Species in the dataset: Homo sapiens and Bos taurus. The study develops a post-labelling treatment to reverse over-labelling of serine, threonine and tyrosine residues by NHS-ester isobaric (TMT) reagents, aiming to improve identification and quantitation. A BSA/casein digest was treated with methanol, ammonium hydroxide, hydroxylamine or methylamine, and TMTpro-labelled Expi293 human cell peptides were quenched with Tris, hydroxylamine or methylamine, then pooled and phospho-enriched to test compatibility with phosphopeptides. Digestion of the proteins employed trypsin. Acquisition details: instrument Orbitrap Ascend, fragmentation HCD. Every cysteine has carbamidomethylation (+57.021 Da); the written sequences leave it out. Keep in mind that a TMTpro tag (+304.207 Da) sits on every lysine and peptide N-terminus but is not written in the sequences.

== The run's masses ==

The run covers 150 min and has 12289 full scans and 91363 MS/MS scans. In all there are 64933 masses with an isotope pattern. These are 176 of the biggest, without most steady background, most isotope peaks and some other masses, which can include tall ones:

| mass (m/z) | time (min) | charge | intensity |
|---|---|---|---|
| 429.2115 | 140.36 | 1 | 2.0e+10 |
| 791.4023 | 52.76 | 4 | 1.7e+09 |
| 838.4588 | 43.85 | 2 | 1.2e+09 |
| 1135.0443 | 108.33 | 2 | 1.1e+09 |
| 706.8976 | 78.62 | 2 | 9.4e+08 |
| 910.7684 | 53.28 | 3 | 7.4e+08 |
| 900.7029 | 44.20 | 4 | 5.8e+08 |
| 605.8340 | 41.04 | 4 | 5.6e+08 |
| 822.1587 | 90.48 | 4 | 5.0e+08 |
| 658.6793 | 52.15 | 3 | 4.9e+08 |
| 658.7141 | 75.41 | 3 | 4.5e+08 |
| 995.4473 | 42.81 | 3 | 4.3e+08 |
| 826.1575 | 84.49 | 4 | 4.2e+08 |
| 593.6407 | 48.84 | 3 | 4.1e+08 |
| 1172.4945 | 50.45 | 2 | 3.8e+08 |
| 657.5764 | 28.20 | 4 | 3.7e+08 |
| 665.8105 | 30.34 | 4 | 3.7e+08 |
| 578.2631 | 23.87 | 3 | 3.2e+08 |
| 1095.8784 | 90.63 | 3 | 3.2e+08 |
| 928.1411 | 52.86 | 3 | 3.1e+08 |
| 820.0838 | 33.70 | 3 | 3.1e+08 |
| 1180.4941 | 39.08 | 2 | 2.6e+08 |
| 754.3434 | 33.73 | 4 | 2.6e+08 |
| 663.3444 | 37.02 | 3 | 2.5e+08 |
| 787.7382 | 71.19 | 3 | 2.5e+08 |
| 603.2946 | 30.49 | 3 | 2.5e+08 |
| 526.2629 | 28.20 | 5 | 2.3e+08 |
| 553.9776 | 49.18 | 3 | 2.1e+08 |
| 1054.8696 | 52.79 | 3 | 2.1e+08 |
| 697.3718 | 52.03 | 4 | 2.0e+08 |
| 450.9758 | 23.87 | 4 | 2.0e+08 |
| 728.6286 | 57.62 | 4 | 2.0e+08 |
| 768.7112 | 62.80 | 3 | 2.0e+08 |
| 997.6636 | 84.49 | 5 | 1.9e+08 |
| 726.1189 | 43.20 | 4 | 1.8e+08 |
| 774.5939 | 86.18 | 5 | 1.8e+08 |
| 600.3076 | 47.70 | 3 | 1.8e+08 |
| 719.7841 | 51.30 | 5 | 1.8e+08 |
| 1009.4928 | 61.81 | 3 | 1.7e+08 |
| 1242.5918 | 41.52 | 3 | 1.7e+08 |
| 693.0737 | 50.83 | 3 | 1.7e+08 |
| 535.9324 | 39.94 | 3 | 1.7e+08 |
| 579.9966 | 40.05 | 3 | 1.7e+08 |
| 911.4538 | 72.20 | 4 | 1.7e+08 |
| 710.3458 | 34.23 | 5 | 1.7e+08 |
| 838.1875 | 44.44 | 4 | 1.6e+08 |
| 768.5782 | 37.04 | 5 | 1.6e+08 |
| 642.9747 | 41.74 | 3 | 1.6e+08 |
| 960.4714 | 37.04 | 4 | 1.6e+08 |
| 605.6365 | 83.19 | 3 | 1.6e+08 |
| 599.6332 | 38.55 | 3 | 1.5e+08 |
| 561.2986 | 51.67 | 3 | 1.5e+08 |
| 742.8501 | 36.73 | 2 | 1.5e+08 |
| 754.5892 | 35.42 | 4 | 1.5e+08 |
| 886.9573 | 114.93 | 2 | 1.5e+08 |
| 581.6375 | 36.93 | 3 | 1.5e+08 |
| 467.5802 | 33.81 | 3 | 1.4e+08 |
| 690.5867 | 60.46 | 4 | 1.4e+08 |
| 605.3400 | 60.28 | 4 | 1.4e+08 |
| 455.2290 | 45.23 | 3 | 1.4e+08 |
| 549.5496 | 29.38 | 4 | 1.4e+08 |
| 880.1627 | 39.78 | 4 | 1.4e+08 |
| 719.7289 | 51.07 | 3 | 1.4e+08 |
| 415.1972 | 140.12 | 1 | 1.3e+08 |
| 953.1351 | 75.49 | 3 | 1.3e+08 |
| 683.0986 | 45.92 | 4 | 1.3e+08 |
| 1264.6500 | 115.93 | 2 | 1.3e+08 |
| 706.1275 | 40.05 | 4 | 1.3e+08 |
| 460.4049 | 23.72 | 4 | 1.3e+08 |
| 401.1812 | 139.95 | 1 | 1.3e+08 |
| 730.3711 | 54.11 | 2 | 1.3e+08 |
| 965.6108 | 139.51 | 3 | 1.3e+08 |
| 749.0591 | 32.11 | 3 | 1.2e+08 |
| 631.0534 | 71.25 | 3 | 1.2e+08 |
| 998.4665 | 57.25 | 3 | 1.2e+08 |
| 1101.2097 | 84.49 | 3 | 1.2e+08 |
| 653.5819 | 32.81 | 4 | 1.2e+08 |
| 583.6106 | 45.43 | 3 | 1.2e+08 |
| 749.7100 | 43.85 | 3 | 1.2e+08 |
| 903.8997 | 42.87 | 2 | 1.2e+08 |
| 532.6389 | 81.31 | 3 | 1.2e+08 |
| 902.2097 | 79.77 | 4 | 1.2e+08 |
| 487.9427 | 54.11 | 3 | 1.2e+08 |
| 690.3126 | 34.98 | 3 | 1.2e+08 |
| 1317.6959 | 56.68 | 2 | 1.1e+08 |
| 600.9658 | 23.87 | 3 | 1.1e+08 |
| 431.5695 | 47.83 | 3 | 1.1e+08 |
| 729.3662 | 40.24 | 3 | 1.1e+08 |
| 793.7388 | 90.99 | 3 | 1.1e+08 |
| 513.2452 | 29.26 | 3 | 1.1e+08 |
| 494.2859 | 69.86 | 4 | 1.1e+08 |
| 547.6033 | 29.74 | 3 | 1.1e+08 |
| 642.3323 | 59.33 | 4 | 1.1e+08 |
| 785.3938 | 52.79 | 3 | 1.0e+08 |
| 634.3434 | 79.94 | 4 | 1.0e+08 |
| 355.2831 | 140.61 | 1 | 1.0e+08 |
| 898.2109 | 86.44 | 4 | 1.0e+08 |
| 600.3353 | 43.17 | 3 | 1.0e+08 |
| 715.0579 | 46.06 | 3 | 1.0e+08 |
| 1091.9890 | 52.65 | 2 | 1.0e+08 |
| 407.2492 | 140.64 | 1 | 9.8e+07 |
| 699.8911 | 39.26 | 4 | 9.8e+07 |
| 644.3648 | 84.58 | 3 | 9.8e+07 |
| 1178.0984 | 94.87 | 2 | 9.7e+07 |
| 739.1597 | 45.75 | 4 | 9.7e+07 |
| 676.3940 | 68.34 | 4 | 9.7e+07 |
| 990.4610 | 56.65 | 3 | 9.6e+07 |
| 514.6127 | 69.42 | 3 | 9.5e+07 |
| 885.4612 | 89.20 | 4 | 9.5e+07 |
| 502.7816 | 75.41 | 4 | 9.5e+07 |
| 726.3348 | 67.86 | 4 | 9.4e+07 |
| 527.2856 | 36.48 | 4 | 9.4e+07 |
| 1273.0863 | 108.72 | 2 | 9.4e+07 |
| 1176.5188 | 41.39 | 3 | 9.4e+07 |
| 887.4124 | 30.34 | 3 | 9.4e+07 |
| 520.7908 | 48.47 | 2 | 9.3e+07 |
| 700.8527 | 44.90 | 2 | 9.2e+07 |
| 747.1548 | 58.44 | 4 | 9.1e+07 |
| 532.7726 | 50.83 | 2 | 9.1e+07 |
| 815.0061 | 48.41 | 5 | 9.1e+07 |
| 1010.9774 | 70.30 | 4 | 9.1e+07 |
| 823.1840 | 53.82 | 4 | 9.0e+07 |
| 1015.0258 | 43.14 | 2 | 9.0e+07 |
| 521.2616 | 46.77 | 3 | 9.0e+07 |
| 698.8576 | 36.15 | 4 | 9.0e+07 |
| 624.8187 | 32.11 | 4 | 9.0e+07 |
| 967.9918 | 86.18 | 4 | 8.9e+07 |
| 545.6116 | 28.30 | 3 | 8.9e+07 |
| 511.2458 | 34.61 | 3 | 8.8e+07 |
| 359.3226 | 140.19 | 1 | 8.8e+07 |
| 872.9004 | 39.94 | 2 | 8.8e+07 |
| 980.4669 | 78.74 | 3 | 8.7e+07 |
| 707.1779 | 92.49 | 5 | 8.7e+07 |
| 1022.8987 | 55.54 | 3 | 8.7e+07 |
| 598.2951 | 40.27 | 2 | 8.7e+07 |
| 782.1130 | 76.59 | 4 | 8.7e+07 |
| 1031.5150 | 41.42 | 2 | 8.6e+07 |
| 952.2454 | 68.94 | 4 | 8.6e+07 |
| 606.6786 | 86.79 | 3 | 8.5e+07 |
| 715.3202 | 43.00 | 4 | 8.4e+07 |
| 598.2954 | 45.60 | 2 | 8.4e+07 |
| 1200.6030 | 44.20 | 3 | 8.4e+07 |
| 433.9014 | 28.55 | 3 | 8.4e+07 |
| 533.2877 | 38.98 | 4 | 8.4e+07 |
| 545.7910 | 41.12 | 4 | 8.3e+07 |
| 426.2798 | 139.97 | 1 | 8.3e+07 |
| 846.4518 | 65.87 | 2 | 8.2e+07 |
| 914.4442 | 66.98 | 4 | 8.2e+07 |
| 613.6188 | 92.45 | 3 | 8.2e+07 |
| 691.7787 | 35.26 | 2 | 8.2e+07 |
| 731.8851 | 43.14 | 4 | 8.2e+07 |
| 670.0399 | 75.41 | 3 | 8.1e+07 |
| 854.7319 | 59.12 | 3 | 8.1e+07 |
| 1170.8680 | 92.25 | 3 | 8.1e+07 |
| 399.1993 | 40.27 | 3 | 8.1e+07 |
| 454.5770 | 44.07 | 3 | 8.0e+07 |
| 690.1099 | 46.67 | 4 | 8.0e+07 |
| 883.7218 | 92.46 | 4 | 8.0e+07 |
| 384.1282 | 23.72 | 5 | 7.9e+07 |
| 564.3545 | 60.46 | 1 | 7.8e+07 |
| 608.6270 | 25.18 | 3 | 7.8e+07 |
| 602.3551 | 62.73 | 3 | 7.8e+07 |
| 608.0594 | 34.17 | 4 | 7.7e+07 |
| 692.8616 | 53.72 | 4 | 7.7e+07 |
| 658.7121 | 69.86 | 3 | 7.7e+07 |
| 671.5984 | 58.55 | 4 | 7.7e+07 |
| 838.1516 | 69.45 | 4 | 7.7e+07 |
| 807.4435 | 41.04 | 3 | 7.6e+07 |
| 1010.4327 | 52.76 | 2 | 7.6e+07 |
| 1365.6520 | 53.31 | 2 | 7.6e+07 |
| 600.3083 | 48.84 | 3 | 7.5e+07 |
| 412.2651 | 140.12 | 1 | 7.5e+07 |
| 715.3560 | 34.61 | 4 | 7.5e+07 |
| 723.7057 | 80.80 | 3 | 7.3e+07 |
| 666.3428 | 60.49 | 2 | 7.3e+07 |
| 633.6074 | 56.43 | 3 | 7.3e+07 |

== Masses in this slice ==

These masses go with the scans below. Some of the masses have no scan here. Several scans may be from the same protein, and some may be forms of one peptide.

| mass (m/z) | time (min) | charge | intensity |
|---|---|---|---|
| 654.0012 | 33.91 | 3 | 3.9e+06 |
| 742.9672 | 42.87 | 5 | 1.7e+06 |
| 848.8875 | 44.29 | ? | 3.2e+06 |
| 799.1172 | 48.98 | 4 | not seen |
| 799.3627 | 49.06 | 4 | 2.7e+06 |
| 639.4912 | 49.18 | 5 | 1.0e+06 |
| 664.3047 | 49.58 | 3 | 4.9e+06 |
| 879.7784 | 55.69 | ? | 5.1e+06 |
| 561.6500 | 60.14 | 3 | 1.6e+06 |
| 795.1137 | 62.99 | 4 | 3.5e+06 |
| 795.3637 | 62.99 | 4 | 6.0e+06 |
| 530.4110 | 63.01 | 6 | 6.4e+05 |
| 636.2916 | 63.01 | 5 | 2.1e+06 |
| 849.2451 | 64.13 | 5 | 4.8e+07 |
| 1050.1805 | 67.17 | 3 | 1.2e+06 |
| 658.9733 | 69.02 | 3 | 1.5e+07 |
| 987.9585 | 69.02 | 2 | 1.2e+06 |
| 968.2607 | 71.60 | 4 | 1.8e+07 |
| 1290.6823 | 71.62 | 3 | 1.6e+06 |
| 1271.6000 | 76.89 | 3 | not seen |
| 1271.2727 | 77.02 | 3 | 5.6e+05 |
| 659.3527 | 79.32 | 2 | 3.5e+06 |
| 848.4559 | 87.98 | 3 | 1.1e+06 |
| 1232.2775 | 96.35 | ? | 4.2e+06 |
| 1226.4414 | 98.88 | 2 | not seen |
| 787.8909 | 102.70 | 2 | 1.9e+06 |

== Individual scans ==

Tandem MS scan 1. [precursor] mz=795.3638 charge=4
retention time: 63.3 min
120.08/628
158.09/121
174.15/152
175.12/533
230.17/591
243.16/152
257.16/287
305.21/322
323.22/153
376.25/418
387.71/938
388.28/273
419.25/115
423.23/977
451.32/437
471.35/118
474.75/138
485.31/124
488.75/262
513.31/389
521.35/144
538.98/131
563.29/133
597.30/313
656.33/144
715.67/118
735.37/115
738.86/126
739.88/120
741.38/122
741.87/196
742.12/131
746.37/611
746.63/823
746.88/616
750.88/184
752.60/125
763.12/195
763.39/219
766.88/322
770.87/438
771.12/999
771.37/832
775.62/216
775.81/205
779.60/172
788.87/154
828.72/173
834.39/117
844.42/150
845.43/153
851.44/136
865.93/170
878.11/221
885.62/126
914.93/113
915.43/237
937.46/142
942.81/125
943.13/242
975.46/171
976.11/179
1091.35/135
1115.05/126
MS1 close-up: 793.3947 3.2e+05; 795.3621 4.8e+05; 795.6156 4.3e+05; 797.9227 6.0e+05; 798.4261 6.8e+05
First choice: AHFNAMFQPSS(+79.97)PTRRPGFS(+79.97)PTSHR selected as M+1
Estimated probability: 40%
Could also be: AHFNAMFQPS(+79.97)S(+79.97)PTRRPGFSPTSHR selected as M+1 (15%); AHFNAMFQPS(+79.97)SPTRRPGFS(+79.97)PTSHR selected as M+1 (15%); AHFNAMFQPSSPT(+79.97)RRPGFS(+79.97)PTSHR selected as M+1 (5%); other (25%)
These differ only in where the modification sits.
Source protein: General transcription factor 3C polypeptide 2 (GTF3C2, Q8WUA4), if the peptide is right
Peak assignments, taking the likeliest candidate:
120.08 → immonium F
158.09 → y1-NH3
175.12 → y1
257.16 → b2²⁺
305.21 → tag ion
376.25 → b1
387.71 → b4²⁺
423.23 → b5²⁺
485.31 → a2
488.75 → b6²⁺
513.31 → b2
597.30 → y5
914.93 → y16-H3PO4²⁺
915.43 → y16-H3PO4²⁺ isotope

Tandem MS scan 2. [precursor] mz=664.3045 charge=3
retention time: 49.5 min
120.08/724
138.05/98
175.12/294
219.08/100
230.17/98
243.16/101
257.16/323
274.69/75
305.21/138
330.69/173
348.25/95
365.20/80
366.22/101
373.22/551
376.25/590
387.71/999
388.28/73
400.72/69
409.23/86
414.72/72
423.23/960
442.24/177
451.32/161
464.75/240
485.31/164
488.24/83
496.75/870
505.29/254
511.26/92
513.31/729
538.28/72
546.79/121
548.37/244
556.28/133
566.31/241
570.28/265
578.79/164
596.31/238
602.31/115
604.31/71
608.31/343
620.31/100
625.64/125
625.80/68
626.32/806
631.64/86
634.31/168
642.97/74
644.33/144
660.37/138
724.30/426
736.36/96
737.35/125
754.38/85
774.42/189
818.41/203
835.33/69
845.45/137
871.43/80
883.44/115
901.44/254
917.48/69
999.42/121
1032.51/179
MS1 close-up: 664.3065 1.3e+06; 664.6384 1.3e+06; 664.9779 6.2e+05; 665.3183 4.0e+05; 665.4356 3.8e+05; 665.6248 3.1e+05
First choice: AHFNAM(+15.99)FQPSS(+79.97)PTR
Estimated probability: 98%
Source protein: General transcription factor 3C polypeptide 2 (GTF3C2, Q8WUA4)
Peak assignments:
120.08 → immonium F
175.12 → y1
219.08 → AM(+15.99) internal
257.16 → b2²⁺
305.21 → tag ion
330.69 → b3²⁺
348.25 → a1
373.22 → y3
376.25 → b1
387.71 → b4²⁺
414.72 → b5-NH3²⁺
423.23 → b5²⁺
442.24 → y4-H3PO4
485.31 → a2
488.24 → b6-NH3²⁺
496.75 → b6²⁺
513.31 → b2
570.28 → b7²⁺
625.80 → b8-NH3²⁺
626.32 → y6-H3PO4
631.64 → precursor-H3PO4³⁺
634.31 → b8²⁺
642.97 → precursor-CH4SO³⁺
660.37 → b3
724.30 → y6
754.38 → y7-H3PO4
774.42 → b4
835.33 → y7-NH3
845.45 → b5
901.44 → y8-H3PO4
999.42 → y8

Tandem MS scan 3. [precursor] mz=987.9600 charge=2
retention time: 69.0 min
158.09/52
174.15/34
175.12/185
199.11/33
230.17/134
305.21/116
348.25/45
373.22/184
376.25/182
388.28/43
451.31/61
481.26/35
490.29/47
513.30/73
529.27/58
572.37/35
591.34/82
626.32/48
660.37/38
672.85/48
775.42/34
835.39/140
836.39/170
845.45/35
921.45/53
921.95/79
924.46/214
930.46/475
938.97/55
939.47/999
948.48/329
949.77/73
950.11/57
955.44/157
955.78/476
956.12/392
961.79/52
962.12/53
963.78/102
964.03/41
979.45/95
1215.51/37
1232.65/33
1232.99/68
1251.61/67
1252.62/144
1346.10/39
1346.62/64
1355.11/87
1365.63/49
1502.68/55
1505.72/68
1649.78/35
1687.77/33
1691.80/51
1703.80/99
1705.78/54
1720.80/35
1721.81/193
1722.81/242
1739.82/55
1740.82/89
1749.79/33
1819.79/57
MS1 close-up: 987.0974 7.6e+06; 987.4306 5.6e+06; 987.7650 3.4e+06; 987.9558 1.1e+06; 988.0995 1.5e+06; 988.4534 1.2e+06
Relative to scan 2, the neutral mass is about 15.99 Da lighter. Recurring here: scan 2's b1, b2, b3, b5, y1 and y3. Moved by the same mass, divided by the ion's charge: scan 2's b8²⁺ to 626.32.
First choice: AHFNAMFQPSS(+79.97)PTR
Estimated probability: 70%
Could also be: AHFNAMFQPS(+79.97)SPTR (25%)
These differ only in where the modification sits.
Source protein: General transcription factor 3C polypeptide 2 (GTF3C2, Q8WUA4)
Peak assignments, taking the likeliest candidate:
158.09 → y1-NH3
175.12 → y1
305.21 → tag ion
348.25 → a1
373.22 → y3
376.25 → b1
513.30 → b2
529.27 → y5-H3PO4
626.32 → b8²⁺
660.37 → b3
845.45 → b5
938.97 → precursor-H3PO4²⁺
979.45 → precursor-NH3²⁺
1251.61 → b8

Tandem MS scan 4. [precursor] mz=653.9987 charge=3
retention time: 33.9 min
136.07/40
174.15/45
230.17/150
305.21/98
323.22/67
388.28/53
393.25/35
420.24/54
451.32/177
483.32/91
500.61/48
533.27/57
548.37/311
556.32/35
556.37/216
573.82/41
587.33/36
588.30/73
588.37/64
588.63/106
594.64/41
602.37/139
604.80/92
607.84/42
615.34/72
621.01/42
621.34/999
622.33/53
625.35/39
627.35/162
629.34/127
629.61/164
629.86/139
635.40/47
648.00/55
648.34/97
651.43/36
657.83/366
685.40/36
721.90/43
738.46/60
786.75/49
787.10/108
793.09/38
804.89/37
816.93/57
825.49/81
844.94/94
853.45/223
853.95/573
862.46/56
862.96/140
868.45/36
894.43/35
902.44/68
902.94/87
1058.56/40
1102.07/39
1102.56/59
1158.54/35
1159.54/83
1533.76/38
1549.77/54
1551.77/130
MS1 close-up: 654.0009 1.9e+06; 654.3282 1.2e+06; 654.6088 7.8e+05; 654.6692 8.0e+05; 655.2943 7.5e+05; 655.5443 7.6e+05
First choice: DLDRPES(+79.97)QSPK
Estimated probability: 70%
Could also be: DLDRPESQS(+79.97)PK (30%)
These differ only in where the modification sits.
Source protein: General transcription factor 3C polypeptide 2 (GTF3C2, Q8WUA4)
Peak assignments, taking the likeliest candidate:
305.21 → tag ion
420.24 → b1
451.32 → y1
548.37 → y2
607.84 → y8-H3PO4²⁺
621.34 → precursor-H3PO4³⁺
635.40 → y3
648.00 → precursor-H2O³⁺
657.83 → b9-H3PO4²⁺
721.90 → y10-H3PO4²⁺
1058.56 → y7-H3PO4

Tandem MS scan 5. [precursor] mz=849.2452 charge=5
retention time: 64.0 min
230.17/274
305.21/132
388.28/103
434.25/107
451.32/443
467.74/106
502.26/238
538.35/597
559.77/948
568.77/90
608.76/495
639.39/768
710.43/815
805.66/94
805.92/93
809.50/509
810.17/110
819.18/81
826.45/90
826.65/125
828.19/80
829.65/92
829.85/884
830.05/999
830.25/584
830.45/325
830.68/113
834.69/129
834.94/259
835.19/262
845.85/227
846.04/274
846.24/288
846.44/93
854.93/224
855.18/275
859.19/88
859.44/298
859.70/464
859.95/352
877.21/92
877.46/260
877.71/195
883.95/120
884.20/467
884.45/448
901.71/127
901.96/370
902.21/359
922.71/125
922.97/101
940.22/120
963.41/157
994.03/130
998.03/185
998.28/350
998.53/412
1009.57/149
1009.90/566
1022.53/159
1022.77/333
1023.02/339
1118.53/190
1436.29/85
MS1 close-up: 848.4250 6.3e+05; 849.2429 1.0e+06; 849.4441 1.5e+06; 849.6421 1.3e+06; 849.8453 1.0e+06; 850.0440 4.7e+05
First choice: ESRQES(+79.97)DPEDDDVKKPALQSSVVATSK
Estimated probability: 65%
Could also be: ES(+79.97)RQESDPEDDDVKKPALQSSVVATSK (20%)
These differ only in where the modification sits.
Source protein: Pinin (PNN, Q9H307)
Peak assignments, taking the likeliest candidate:
305.21 → tag ion
434.25 → b1
451.32 → y1
467.74 → b5²⁺
502.26 → b6-H3PO4²⁺
538.35 → y2
559.77 → b7-H3PO4²⁺
608.76 → b7²⁺
639.39 → y3
710.43 → y4
809.50 → y5
819.18 → y15³⁺
829.65 → precursor-H3PO4⁵⁺
845.85 → precursor-NH3⁵⁺
846.04 → precursor-NH3⁵⁺ isotope
846.24 → precursor-NH3⁵⁺ 2nd isotope
846.44 → precursor-NH3⁵⁺ 3rd isotope
1009.57 → y20³⁺
1118.53 → b7-H3PO4

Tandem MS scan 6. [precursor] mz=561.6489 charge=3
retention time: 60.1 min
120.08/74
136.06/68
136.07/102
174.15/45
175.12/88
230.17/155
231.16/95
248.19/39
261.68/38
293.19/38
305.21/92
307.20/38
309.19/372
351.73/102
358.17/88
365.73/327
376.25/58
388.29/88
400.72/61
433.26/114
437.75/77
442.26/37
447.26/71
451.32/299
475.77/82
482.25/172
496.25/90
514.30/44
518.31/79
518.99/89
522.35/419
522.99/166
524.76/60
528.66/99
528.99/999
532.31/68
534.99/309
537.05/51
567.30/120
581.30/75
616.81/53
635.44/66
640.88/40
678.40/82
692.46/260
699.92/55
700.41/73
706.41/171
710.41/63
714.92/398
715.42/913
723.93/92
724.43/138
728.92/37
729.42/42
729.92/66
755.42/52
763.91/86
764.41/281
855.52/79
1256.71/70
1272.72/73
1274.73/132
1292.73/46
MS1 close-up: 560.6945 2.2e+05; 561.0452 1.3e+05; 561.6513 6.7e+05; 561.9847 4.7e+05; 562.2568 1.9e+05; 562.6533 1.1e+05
First choice: RSS(+79.97)LYGIAK
Estimated probability: 80%
Could also be: RS(+79.97)SLYGIAK (15%)
These differ only in where the modification sits.
Source protein: DENN domain-containing protein 4C (DENND4C, Q5VZ89)
Peak assignments, taking the likeliest candidate:
136.07 → immonium Y
231.16 → b1²⁺
261.68 → y2²⁺
305.21 → tag ion
309.19 → b3-H3PO4²⁺
358.17 → b3²⁺
365.73 → b4-H3PO4²⁺
447.26 → b5-H3PO4²⁺
451.32 → y1
475.77 → b6-H3PO4²⁺
496.25 → b5²⁺
522.35 → y2
524.76 → b6²⁺
528.99 → precursor-H3PO4³⁺
532.31 → b7-H3PO4²⁺
581.30 → b7²⁺
616.81 → b8²⁺
635.44 → y3
692.46 → y4
855.52 → y5

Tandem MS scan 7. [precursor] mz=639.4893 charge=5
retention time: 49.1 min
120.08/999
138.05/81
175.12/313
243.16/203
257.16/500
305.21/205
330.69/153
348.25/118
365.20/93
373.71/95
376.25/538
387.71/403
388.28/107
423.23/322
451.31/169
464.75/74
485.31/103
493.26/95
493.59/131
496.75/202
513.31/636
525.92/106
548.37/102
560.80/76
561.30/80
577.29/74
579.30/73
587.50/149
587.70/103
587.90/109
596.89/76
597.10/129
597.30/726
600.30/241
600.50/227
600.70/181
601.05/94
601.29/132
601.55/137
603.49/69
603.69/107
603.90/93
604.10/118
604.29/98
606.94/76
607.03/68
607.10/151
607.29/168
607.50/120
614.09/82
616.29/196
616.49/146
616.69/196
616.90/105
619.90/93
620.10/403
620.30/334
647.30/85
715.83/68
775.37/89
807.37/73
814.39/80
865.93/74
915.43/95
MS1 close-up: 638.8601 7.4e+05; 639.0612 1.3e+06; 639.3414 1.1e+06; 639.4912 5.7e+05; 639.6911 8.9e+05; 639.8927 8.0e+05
Relative to scan 2, this peptide measures about 1202.52 Da heavier. Recurring here: that scan's b1, b2, b2²⁺, b3²⁺, b4²⁺, b5²⁺, b6²⁺ and y1.
First choice: AHFNAM(+15.99)FQPSS(+79.97)PTRRPGFS(+79.97)PTSHR
Estimated probability: 55%
Could also be: AHFNAM(+15.99)FQPS(+79.97)SPTRRPGFS(+79.97)PTSHR (15%); AHFNAM(+15.99)FQPSSPT(+79.97)RRPGFS(+79.97)PTSHR (10%); AHFNAM(+15.99)FQPS(+79.97)S(+79.97)PTRRPGFSPTSHR (5%); other (15%)
These differ only in where the modification sits.
Source protein: General transcription factor 3C polypeptide 2 (GTF3C2, Q8WUA4)
Peak assignments, taking the likeliest candidate:
120.08 → immonium F
175.12 → y1
257.16 → b2²⁺
305.21 → tag ion
330.69 → b3²⁺
348.25 → a1
376.25 → b1
387.71 → b4²⁺
423.23 → b5²⁺
485.31 → a2
496.75 → b6²⁺
513.31 → b2
525.92 → y13³⁺
579.30 → y5-H2O
597.30 → y5
619.90 → precursor-H3PO4⁵⁺

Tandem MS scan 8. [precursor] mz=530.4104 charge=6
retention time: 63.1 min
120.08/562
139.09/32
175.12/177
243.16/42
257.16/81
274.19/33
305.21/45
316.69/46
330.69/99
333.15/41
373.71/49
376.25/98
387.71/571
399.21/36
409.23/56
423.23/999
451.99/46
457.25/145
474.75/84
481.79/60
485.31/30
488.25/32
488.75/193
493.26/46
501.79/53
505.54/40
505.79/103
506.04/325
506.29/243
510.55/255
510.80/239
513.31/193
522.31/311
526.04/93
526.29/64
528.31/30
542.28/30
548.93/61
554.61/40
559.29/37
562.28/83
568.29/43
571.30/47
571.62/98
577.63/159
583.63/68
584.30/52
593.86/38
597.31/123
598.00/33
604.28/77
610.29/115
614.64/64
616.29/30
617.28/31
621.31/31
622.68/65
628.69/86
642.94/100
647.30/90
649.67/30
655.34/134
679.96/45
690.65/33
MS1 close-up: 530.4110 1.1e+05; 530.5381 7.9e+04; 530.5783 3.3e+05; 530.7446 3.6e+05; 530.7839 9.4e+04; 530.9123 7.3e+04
Against scan 2, the neutral mass is about 1186.53 Da heavier. Recurring here: that scan's b1, b2, b2²⁺, b3²⁺, b4²⁺, b5²⁺ and y1.
First choice: AHFNAMFQPSS(+79.97)PTRRPGFS(+79.97)PTSHR
Estimated probability: 55%
Could also be: AHFNAMFQPS(+79.97)SPTRRPGFS(+79.97)PTSHR (15%); AHFNAMFQPS(+79.97)S(+79.97)PTRRPGFSPTSHR (10%); AHFNAMFQPSSPT(+79.97)RRPGFS(+79.97)PTSHR (5%); other (15%)
These differ only in where the modification sits.
Source protein: General transcription factor 3C polypeptide 2 (GTF3C2, Q8WUA4)
Peak assignments, taking the likeliest candidate:
120.08 → immonium F
175.12 → y1
257.16 → b2²⁺
305.21 → tag ion
330.69 → b3²⁺
333.15 → FNA internal
376.25 → b1
387.71 → b4²⁺
399.21 → y3
423.23 → b5²⁺
485.31 → a2
488.75 → b6²⁺
513.31 → b2
562.28 → b7²⁺
597.31 → y5
642.94 → y16³⁺

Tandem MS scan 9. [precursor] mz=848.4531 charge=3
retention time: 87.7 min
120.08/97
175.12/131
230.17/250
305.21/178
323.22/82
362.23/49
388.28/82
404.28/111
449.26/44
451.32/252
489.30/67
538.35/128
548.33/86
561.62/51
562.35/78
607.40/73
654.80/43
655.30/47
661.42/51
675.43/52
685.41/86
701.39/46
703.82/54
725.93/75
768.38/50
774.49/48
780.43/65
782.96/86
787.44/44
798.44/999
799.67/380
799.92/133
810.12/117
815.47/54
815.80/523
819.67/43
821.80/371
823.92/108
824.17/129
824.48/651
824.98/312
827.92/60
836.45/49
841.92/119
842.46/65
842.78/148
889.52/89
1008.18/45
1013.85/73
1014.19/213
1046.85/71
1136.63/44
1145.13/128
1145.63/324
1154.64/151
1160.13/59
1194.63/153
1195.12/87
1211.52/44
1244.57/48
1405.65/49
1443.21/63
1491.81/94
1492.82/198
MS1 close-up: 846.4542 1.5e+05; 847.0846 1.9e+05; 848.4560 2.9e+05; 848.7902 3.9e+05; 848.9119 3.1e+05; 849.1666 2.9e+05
First choice: GLSLVDKENT(+79.97)PPALSGTR
Estimated probability: 99%
Source protein: Ribonucleoside-diphosphate reductase subunit M2 (RRM2, P31350)
Peak assignments:
175.12 → y1
305.21 → tag ion
362.23 → b1
562.35 → b3
661.42 → b7²⁺
675.43 → b4
701.39 → y7
725.93 → b8²⁺
774.49 → b5
780.43 → y8-H2O
782.96 → b9²⁺
798.44 → y8
827.92 → y12²⁺
836.45 → y13-H3PO4²⁺
842.46 → precursor-H2O³⁺
842.78 → precursor-NH3³⁺
889.52 → b6

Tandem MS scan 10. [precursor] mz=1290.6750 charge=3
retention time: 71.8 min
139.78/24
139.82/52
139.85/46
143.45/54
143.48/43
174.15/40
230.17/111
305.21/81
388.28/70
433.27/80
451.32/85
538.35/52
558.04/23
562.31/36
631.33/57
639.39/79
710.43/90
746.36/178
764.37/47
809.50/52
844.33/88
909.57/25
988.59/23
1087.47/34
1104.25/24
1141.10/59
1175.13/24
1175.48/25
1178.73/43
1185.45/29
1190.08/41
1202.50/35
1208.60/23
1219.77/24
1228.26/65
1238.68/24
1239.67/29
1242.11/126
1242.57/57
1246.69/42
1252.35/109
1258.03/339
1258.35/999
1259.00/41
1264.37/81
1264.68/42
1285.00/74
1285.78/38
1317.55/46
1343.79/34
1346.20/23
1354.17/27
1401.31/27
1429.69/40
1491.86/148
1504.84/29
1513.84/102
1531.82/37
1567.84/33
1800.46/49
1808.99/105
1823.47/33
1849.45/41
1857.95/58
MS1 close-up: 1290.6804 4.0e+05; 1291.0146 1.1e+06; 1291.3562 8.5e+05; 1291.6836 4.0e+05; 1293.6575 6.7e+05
First choice: QES(+79.97)DPEDDDVKKPALQSSVVATSK
Estimated probability: 99%
Source protein: Pinin (PNN, Q9H307)
Peak assignments:
305.21 → tag ion
433.27 → b1
451.32 → y1
538.35 → y2
562.31 → b2
631.33 → b3-H3PO4
639.39 → y3
710.43 → y4
746.36 → b4-H3PO4
809.50 → y5
844.33 → b4
1087.47 → b7-H3PO4
1141.10 → b12-H3PO4²⁺
1178.73 → y14²⁺
1185.45 → b7
1190.08 → b12²⁺
1202.50 → b8-H3PO4
1228.26 → y15²⁺
1258.03 → precursor-H3PO4³⁺
1258.35 → precursor-H3PO4³⁺ isotope
1285.00 → precursor-NH3³⁺
1285.78 → y16²⁺
1491.86 → y12
1504.84 → y20-H2O²⁺
1513.84 → y20²⁺
1531.82 → b20-H3PO4²⁺

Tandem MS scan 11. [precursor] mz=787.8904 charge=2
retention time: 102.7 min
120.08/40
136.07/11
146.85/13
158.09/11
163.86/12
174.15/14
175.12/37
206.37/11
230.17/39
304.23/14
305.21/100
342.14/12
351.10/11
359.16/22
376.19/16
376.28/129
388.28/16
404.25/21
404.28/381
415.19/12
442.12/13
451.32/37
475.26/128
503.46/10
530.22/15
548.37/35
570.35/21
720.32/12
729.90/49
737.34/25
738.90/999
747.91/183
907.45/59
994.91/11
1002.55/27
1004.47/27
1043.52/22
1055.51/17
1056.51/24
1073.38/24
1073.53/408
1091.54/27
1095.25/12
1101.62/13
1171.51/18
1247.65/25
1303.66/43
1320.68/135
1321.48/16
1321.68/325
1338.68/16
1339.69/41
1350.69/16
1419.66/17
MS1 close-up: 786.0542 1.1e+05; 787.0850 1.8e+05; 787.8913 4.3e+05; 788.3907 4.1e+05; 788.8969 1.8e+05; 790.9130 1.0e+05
First choice: VPS(+79.97)GIFDVNSR
Estimated probability: 99%
Source protein: DENN domain-containing protein 4C (DENND4C, Q5VZ89)
Peak assignments:
120.08 → immonium F
158.09 → y1-NH3
175.12 → y1
305.21 → tag ion
359.16 → y3-NH3
376.19 → y3
376.28 → a1
404.28 → b1
475.26 → y4
570.35 → b3-H3PO4
720.32 → y6-NH3
737.34 → y6
738.90 → precursor-H3PO4²⁺
907.45 → y8
1002.55 → b7-H3PO4
1073.53 → y10-H3PO4
1101.62 → b8-H3PO4
1171.51 → y10

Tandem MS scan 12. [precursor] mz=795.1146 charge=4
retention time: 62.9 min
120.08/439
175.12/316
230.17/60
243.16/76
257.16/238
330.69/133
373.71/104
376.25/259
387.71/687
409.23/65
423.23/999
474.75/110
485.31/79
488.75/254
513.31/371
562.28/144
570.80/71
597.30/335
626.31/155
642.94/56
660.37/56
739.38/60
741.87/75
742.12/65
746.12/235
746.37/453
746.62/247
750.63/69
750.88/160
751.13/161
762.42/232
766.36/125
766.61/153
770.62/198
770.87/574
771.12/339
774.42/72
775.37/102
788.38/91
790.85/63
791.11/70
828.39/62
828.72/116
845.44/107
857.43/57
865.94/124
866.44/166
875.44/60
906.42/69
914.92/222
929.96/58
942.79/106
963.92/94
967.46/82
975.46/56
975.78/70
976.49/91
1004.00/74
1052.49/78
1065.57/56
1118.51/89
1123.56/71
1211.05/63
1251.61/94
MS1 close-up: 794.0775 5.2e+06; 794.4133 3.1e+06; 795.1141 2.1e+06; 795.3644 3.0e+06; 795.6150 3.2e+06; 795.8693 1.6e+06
Compared with scan 2, this peptide measures about 1186.54 Da heavier. The peaks in common include scan 2's b2, b2²⁺, b3, b3²⁺, b4, b4²⁺, b5²⁺ and y1.
First choice: AHFNAMFQPSS(+79.97)PTRRPGFS(+79.97)PTSHR
Estimated probability: 90%
Could also be: AHFNAMFQPS(+79.97)SPTRRPGFS(+79.97)PTSHR (5%)
These differ only in where the modification sits.
Source protein: General transcription factor 3C polypeptide 2 (GTF3C2, Q8WUA4)
Peak assignments, taking the likeliest candidate:
120.08 → immonium F
175.12 → y1
257.16 → b2²⁺
330.69 → b3²⁺
376.25 → b1
387.71 → b4²⁺
423.23 → b5²⁺
485.31 → a2
488.75 → b6²⁺
513.31 → b2
562.28 → b7²⁺
597.30 → y5
626.31 → b8²⁺
642.94 → y16³⁺
660.37 → b3
739.38 → y13-H3PO4²⁺
770.62 → precursor-H3PO4⁴⁺
770.87 → precursor-H3PO4⁴⁺ isotope
771.12 → precursor-H3PO4⁴⁺ 2nd isotope
774.42 → b4
788.38 → y13²⁺
790.85 → precursor-NH3⁴⁺
791.11 → precursor-NH3⁴⁺ isotope
914.92 → y16-H3PO4²⁺
929.96 → b14-H3PO4²⁺
963.92 → y16²⁺
967.46 → y9-H3PO4
976.49 → b6
1052.49 → y18-H3PO4²⁺
1123.56 → b7
1251.61 → b8

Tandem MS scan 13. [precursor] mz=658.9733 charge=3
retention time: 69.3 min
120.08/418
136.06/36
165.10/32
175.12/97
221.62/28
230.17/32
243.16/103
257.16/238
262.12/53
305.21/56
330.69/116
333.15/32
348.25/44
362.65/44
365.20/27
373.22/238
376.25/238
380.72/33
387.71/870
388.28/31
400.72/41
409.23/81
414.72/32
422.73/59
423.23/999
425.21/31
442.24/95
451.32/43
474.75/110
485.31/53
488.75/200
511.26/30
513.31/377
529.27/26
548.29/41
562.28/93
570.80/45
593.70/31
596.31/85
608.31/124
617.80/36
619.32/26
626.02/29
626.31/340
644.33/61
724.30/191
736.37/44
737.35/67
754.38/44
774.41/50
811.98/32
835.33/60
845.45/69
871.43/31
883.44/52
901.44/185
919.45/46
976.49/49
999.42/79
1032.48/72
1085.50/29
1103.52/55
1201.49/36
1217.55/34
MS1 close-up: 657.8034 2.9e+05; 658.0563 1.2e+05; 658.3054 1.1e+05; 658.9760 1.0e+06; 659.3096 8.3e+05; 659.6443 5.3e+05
Relative to scan 2, the neutral mass is about 15.99 Da lighter. The peaks in common include scan 2's b4, b4²⁺, b5, b5²⁺, y1, y3, y6 and y8. Moved by the same mass, divided by the ion's charge: scan 2's b6²⁺ to 488.75, b7²⁺ to 562.28, b8²⁺ to 626.31.
First choice: AHFNAMFQPSS(+79.97)PTR
Estimated probability: 98%
Source protein: General transcription factor 3C polypeptide 2 (GTF3C2, Q8WUA4)
Peak assignments:
120.08 → immonium F
175.12 → y1
221.62 → y4-H3PO4²⁺
257.16 → b2²⁺
262.12 → FN internal
305.21 → tag ion
330.69 → b3²⁺
333.15 → FNA internal
348.25 → a1
362.65 → y6²⁺
373.22 → y3
376.25 → b1
387.71 → b4²⁺
414.72 → b5-NH3²⁺
423.23 → b5²⁺
442.24 → y4-H3PO4
485.31 → a2
488.75 → b6²⁺
513.31 → b2
529.27 → y5-H3PO4
562.28 → b7²⁺
617.80 → b8-NH3²⁺
626.31 → b8²⁺
724.30 → y6
754.38 → y7-H3PO4
774.41 → b4
835.33 → y7-NH3
845.45 → b5
901.44 → y8-H3PO4
976.49 → b6
999.42 → y8
1032.48 → y9-H3PO4
1103.52 → y10-H3PO4
1201.49 → y10
1217.55 → y11-H3PO4

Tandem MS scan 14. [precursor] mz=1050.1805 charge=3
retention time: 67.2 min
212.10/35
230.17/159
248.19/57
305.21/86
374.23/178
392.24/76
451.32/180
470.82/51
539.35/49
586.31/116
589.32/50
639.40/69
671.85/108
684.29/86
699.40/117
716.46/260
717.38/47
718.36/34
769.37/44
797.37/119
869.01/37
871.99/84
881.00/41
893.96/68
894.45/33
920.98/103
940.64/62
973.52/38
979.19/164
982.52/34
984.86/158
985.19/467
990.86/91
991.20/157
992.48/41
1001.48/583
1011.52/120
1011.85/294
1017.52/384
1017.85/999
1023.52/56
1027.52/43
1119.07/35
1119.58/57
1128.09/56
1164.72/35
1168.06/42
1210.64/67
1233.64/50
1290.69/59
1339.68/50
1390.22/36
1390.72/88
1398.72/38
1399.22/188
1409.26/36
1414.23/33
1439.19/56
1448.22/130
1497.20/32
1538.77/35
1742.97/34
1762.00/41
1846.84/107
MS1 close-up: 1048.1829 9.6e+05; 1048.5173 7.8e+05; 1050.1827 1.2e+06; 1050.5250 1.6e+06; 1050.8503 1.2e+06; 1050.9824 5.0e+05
First choice: S(+79.97)PDLPNAASAPPAAAPEAPRS(+79.97)PPAK
Estimated probability: 90%
Source protein: Protein phosphatase 1J (PPM1J, Q5JR12)
Peak assignments:
305.21 → tag ion
451.32 → y1
586.31 → b3-H3PO4
684.29 → b3
699.40 → b4-H3PO4
716.46 → y4
717.38 → y10²⁺
769.37 → a4
797.37 → b4
871.99 → y15-H3PO4²⁺
894.45 → b5
920.98 → y15²⁺
1017.52 → precursor-H3PO4³⁺
1017.85 → precursor-H3PO4³⁺ isotope
1119.07 → y20-H2O²⁺
1119.58 → y7-NH3
1128.09 → y20²⁺
1168.06 → b21-H3PO4²⁺
1210.64 → b10-H3PO4
1742.97 → y15-H3PO4

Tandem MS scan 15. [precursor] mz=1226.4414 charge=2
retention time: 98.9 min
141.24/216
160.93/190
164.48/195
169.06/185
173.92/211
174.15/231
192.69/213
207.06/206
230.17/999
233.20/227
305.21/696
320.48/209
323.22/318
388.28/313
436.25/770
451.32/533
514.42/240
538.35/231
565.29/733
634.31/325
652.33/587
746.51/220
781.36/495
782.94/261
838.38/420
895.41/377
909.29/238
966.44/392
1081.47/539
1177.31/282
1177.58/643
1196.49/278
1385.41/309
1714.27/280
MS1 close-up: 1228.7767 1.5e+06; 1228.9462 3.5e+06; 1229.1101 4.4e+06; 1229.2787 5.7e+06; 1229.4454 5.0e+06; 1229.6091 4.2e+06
First choice: MESEGGAEDS(+79.97)AEEGDPLDDD
Estimated probability: 80%
Could also be: other (20%)
Source protein: Heterogeneous nuclear ribonucleoprotein C-like 1 (HNRNPCL1, O60812) (or a close relative), if the peptide is right
Peak assignments:
305.21 → tag ion
436.25 → b1
565.29 → b2
634.31 → b3-H2O
652.33 → b3
781.36 → b4
838.38 → b5
895.41 → b6
966.44 → b7

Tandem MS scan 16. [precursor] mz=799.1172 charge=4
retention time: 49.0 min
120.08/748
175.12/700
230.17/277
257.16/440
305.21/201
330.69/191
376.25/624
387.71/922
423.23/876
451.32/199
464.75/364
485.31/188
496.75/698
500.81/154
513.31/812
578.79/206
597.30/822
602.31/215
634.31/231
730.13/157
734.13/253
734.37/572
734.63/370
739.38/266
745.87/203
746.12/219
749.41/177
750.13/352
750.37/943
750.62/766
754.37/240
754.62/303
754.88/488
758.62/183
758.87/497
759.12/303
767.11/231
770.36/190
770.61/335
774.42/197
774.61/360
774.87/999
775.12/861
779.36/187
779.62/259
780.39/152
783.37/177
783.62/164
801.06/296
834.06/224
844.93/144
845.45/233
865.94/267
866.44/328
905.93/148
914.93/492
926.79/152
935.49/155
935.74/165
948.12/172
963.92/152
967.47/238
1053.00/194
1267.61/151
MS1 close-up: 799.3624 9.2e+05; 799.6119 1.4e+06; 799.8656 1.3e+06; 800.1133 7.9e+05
Relative to scan 12, this peptide measures about 16.01 Da heavier. Shared peaks include scan 12's b2²⁺, b3²⁺, b4, b4²⁺, b5²⁺, y1, y5 and y16²⁺. Shifted by that mass, divided by the ion's charge: scan 12's b6²⁺ to 496.75, b8 to 1267.61, b8²⁺ to 634.31.
First choice: AHFNAM(+15.99)FQPSS(+79.97)PTRRPGFS(+79.97)PTSHR
Estimated probability: 75%
Could also be: AHFNAM(+15.99)FQPS(+79.97)SPTRRPGFS(+79.97)PTSHR (10%); AHFNAM(+15.99)FQPSSPT(+79.97)RRPGFS(+79.97)PTSHR (5%)
These differ only in where the modification sits.
Source protein: General transcription factor 3C polypeptide 2 (GTF3C2, Q8WUA4)
Peak assignments, taking the likeliest candidate:
120.08 → immonium F
175.12 → y1
257.16 → b2²⁺
305.21 → tag ion
330.69 → b3²⁺
376.25 → b1
387.71 → b4²⁺
423.23 → b5²⁺
485.31 → a2
496.75 → b6²⁺
513.31 → b2
597.30 → y5
634.31 → b8²⁺
739.38 → y13-H3PO4²⁺
774.42 → b4
774.61 → precursor-H3PO4⁴⁺
774.87 → precursor-H3PO4⁴⁺ isotope
775.12 → precursor-H3PO4⁴⁺ 2nd isotope
845.45 → b5
914.93 → y16-H3PO4²⁺
963.92 → y16²⁺
967.47 → y9-H3PO4
1267.61 → b8

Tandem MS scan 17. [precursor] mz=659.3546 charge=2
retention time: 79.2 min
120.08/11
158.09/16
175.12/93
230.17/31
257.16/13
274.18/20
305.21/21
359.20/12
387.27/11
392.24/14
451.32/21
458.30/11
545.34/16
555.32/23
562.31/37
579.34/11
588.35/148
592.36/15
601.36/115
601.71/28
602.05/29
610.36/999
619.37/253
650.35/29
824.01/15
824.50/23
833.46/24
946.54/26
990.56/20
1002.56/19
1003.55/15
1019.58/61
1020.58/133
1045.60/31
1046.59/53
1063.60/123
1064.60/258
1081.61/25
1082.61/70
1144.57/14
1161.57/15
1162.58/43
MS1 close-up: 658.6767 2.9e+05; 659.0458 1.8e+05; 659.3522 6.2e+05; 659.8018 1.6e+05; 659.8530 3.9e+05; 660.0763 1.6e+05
First choice: STS(+79.97)LSALVR
Estimated probability: 65%
Could also be: ST(+79.97)SLSALVR (30%)
These differ only in where the modification sits.
Source protein: DENN domain-containing protein 4C (DENND4C, Q5VZ89)
Peak assignments, taking the likeliest candidate:
158.09 → y1-NH3
175.12 → y1
257.16 → y2-NH3
274.18 → y2
305.21 → tag ion
387.27 → y3
392.24 → b1
458.30 → y4
545.34 → y5
562.31 → b3-H3PO4
610.36 → precursor-H3PO4²⁺
650.35 → precursor-H2O²⁺
833.46 → b6-H3PO4
946.54 → b7-H3PO4

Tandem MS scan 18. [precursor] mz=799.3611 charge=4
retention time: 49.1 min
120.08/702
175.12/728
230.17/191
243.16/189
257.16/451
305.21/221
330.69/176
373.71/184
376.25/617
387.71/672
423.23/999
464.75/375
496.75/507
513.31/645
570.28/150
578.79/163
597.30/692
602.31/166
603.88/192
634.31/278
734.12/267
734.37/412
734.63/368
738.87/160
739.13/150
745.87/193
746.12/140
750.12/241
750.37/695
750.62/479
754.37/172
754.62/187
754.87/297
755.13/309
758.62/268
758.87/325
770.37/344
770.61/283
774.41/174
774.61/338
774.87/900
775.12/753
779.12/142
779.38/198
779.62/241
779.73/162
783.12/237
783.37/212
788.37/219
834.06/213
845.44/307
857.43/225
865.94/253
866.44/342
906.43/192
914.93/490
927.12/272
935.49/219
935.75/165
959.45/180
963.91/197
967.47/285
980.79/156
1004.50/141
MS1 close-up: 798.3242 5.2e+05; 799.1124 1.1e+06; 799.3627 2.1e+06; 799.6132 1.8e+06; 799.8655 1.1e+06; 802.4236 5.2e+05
First choice: AHFNAM(+15.99)FQPSS(+79.97)PTRRPGFS(+79.97)PTSHR selected as M+1
Estimated probability: 80%
Could also be: AHFNAM(+15.99)FQPS(+79.97)SPTRRPGFS(+79.97)PTSHR selected as M+1 (10%); AHFNAM(+15.99)FQPSSPT(+79.97)RRPGFS(+79.97)PTSHR selected as M+1 (5%)
These differ only in where the modification sits.
Source protein: General transcription factor 3C polypeptide 2 (GTF3C2, Q8WUA4)
Peak assignments, taking the likeliest candidate:
120.08 → immonium F
175.12 → y1
257.16 → b2²⁺
305.21 → tag ion
330.69 → b3²⁺
376.25 → b1
387.71 → b4²⁺
423.23 → b5²⁺
496.75 → b6²⁺
513.31 → b2
570.28 → b7²⁺
597.30 → y5
634.31 → b8²⁺
774.61 → precursor-H3PO4⁴⁺
774.87 → precursor-H3PO4⁴⁺ isotope
775.12 → precursor-H3PO4⁴⁺ 2nd isotope
779.38 → y13-H2O²⁺
788.37 → y13²⁺
914.93 → y16-H3PO4²⁺
963.91 → y16²⁺
967.47 → y9-H3PO4

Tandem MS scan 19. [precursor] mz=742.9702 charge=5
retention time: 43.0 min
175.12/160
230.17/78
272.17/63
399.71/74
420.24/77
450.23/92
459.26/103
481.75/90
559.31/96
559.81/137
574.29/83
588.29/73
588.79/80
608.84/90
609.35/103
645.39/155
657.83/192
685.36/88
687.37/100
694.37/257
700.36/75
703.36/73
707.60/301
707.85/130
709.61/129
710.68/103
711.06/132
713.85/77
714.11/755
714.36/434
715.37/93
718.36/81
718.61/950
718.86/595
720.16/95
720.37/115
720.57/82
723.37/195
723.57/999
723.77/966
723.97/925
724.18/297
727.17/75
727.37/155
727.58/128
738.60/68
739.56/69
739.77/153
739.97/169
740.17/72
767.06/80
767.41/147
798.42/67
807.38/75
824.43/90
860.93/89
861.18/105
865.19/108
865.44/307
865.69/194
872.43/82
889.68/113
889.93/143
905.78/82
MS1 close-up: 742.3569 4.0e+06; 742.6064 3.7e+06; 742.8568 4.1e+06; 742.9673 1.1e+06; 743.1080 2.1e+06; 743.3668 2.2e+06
First choice: DLDRPESQS(+79.97)PKRPPEDFETPSGERPR
Estimated probability: 65%
Could also be: DLDRPES(+79.97)QSPKRPPEDFETPSGERPR (20%)
These differ only in where the modification sits.
Source protein: General transcription factor 3C polypeptide 2 (GTF3C2, Q8WUA4)
Peak assignments, taking the likeliest candidate:
175.12 → y1
272.17 → y2
399.71 → y7²⁺
420.24 → b1
450.23 → y8²⁺
588.29 → y10²⁺
588.79 → y10²⁺ isotope
657.83 → b9-H3PO4²⁺
723.37 → precursor-H3PO4⁵⁺
739.56 → precursor-NH3⁵⁺
739.77 → precursor-NH3⁵⁺ isotope
739.97 → precursor-NH3⁵⁺ 2nd isotope
740.17 → precursor-NH3⁵⁺ 3rd isotope
798.42 → y7
807.38 → y14²⁺

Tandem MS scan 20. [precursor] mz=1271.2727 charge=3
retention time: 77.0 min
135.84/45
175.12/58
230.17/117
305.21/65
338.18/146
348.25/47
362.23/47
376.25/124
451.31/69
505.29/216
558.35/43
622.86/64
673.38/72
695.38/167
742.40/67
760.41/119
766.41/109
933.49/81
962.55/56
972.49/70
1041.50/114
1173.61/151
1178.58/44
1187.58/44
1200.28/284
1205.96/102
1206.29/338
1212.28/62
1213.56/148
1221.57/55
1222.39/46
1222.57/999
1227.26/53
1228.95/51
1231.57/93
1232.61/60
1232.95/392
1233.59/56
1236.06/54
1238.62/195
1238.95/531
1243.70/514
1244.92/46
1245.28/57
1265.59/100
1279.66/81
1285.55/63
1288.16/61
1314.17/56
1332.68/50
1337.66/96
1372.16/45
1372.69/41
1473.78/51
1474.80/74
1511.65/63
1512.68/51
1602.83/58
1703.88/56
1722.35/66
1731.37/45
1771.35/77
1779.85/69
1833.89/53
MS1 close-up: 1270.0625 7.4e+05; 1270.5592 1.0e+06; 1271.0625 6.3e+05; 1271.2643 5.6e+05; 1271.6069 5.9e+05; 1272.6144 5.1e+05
First choice: AEPASPDS(+79.97)PKGS(+79.97)SETETEPPVALAPGPAPTR
Estimated probability: 45%
Could also be: AEPASPDS(+79.97)PKGSS(+79.97)ETETEPPVALAPGPAPTR (40%); other (15%)
These differ only in where the modification sits.
Source protein: Steroid hormone receptor ERR1 (ESRRA, P11474)
Peak assignments, taking the likeliest candidate:
175.12 → y1
305.21 → tag ion
348.25 → a1
376.25 → b1
505.29 → b2
673.38 → b4
695.38 → y7
742.40 → b5-H2O
760.41 → b5
766.41 → y8
972.49 → b7
1041.50 → b8-H3PO4
1236.06 → b18-H3PO4²⁺
1243.70 → y13
1265.59 → precursor-NH3³⁺
1288.16 → y23-H3PO4²⁺
1473.78 → y15
1602.83 → y16
1703.88 → y17

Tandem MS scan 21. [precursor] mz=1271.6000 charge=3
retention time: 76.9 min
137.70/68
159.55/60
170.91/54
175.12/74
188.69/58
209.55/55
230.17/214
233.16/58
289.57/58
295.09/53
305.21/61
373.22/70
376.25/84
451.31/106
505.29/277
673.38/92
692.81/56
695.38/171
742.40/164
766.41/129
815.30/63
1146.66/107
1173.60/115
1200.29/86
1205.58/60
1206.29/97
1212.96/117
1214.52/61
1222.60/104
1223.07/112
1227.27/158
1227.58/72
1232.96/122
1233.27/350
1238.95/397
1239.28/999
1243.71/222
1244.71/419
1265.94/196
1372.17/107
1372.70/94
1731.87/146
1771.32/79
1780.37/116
First choice: AEPAS(+79.97)PDS(+79.97)PKGSSETETEPPVALAPGPAPTR selected as M+1
Estimated probability: 50%
Could also be: AEPAS(+79.97)PDSPKGSS(+79.97)ETETEPPVALAPGPAPTR selected as M+1 (10%); AEPAS(+79.97)PDSPKGS(+79.97)SETETEPPVALAPGPAPTR selected as M+1 (10%); AEPAS(+79.97)PDSPKGSSETET(+79.97)EPPVALAPGPAPTR selected as M+1 (10%); other (20%)
These differ only in where the modification sits.
Source protein: Steroid hormone receptor ERR1 (ESRRA, P11474), if the peptide is right
Peak assignments, taking the likeliest candidate:
175.12 → y1
305.21 → tag ion
373.22 → y3
376.25 → b1
505.29 → b2
673.38 → b4
695.38 → y7
742.40 → b5-H3PO4
766.41 → y8
1146.66 → y12
1243.71 → y13
1244.71 → y13 isotope
1372.17 → y24-NH3²⁺

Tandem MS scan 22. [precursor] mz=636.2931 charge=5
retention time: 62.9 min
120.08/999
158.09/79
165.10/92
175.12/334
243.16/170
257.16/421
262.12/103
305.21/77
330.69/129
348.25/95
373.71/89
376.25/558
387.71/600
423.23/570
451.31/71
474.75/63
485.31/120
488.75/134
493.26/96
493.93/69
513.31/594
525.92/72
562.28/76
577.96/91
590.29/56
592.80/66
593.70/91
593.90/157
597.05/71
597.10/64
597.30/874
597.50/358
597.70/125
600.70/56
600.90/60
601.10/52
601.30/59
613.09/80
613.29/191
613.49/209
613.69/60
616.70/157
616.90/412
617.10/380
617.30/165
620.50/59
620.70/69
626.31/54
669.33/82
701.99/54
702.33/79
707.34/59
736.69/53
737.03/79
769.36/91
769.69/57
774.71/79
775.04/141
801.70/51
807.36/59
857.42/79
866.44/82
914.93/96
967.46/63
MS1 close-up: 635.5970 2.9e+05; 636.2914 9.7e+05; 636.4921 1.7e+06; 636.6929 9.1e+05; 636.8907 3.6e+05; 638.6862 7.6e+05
Same neutral mass as scan 12, at another charge and at about the same time. The peaks in common include scan 12's b3²⁺, b4²⁺, b5²⁺, b6²⁺, b7²⁺, b8²⁺, y1 and y5.
First choice: AHFNAMFQPSS(+79.97)PTRRPGFS(+79.97)PTSHR
Estimated probability: 65%
Could also be: AHFNAMFQPS(+79.97)SPTRRPGFS(+79.97)PTSHR (20%); AHFNAMFQPSSPT(+79.97)RRPGFS(+79.97)PTSHR (10%)
These differ only in where the modification sits.
Source protein: General transcription factor 3C polypeptide 2 (GTF3C2, Q8WUA4)
Peak assignments, taking the likeliest candidate:
120.08 → immonium F
158.09 → y1-NH3
175.12 → y1
257.16 → b2²⁺
262.12 → FN internal
305.21 → tag ion
330.69 → b3²⁺
348.25 → a1
376.25 → b1
387.71 → b4²⁺
423.23 → b5²⁺
485.31 → a2
488.75 → b6²⁺
513.31 → b2
525.92 → y13³⁺
562.28 → b7²⁺
597.30 → y5
616.70 → precursor-H3PO4⁵⁺
616.90 → precursor-H3PO4⁵⁺ isotope
617.10 → precursor-H3PO4⁵⁺ 2nd isotope
617.30 → precursor-H3PO4⁵⁺ 3rd isotope
626.31 → b8²⁺
914.93 → y16-H3PO4²⁺
967.46 → y9-H3PO4

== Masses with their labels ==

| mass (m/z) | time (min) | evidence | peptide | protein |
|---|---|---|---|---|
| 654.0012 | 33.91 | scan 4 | DLDRPES(+79.97)QSPK (site uncertain) | GTF3C2 |
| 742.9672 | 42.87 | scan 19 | DLDRPESQS(+79.97)PKRPPEDFETPSGERPR (site uncertain) | GTF3C2 |
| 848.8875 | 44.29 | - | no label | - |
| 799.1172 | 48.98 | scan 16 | AHFNAM(+15.99)FQPSS(+79.97)PTRRPGFS(+79.97)PTSHR (site uncertain) | GTF3C2 |
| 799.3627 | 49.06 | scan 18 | AHFNAM(+15.99)FQPSS(+79.97)PTRRPGFS(+79.97)PTSHR selected as M+1 (site uncertain) | GTF3C2 |
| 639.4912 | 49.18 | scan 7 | AHFNAM(+15.99)FQPSS(+79.97)PTRRPGFS(+79.97)PTSHR (site uncertain) | GTF3C2 |
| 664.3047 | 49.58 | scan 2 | AHFNAM(+15.99)FQPSS(+79.97)PTR | GTF3C2 |
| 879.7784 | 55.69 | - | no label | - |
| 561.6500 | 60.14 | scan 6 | RSS(+79.97)LYGIAK (site uncertain) | DENND4C |
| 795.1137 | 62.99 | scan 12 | AHFNAMFQPSS(+79.97)PTRRPGFS(+79.97)PTSHR (site uncertain) | GTF3C2 |
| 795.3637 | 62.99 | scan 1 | AHFNAMFQPSS(+79.97)PTRRPGFS(+79.97)PTSHR selected as M+1 (only a guess) | GTF3C2, if the peptide is right |
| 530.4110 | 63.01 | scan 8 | AHFNAMFQPSS(+79.97)PTRRPGFS(+79.97)PTSHR (site uncertain) | GTF3C2 |
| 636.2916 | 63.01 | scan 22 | AHFNAMFQPSS(+79.97)PTRRPGFS(+79.97)PTSHR (site uncertain) | GTF3C2 |
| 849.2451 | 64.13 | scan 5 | ESRQES(+79.97)DPEDDDVKKPALQSSVVATSK (site uncertain) | PNN |
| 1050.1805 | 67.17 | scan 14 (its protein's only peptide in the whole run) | S(+79.97)PDLPNAASAPPAAAPEAPRS(+79.97)PPAK | PPM1J (rests on one peptide) |
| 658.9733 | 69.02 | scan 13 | AHFNAMFQPSS(+79.97)PTR | GTF3C2 |
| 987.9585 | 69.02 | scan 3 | AHFNAMFQPSS(+79.97)PTR (site uncertain) | GTF3C2 |
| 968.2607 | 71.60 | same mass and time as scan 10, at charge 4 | QES(+79.97)DPEDDDVKKPALQSSVVATSK | PNN |
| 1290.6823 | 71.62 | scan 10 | QES(+79.97)DPEDDDVKKPALQSSVVATSK | PNN |
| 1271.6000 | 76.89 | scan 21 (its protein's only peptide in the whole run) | AEPAS(+79.97)PDS(+79.97)PKGSSETETEPPVALAPGPAPTR selected as M+1 (only a guess) | ESRRA, if the peptide is right (rests on one peptide) |
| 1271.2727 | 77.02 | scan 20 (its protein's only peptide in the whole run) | AEPASPDS(+79.97)PKGS(+79.97)SETETEPPVALAPGPAPTR (site uncertain) | ESRRA (rests on one peptide) |
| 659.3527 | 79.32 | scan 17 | STS(+79.97)LSALVR (site uncertain) | DENND4C |
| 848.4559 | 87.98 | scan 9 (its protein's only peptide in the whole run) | GLSLVDKENT(+79.97)PPALSGTR | RRM2 (rests on one peptide) |
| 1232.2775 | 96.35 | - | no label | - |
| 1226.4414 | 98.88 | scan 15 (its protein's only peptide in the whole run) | MESEGGAEDS(+79.97)AEEGDPLDDD (uncertain) | HNRNPCL1 (or a close relative), if the peptide is right (rests on one peptide) |
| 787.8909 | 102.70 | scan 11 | VPS(+79.97)GIFDVNSR | DENND4C |

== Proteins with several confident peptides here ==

- Scans 2, 3, 4, 7, 8, 12, 13, 16, 18, 19 and 22: 4 peptides of General transcription factor 3C polypeptide 2 (GTF3C2, Q8WUA4). These scans cover residues 159-184 and 883-906 of its 911 residues. Scan 1 may belong here too.
- Scans 5 and 10: 2 peptides of Pinin (PNN, Q9H307). These scans cover residues 95-121 of its 717 residues.
- Scans 6, 11 and 17: 3 peptides of DENN domain-containing protein 4C (DENND4C, Q5VZ89). These scans cover residues 987-997, 1182-1190 and 1323-1331 of its 1909 residues.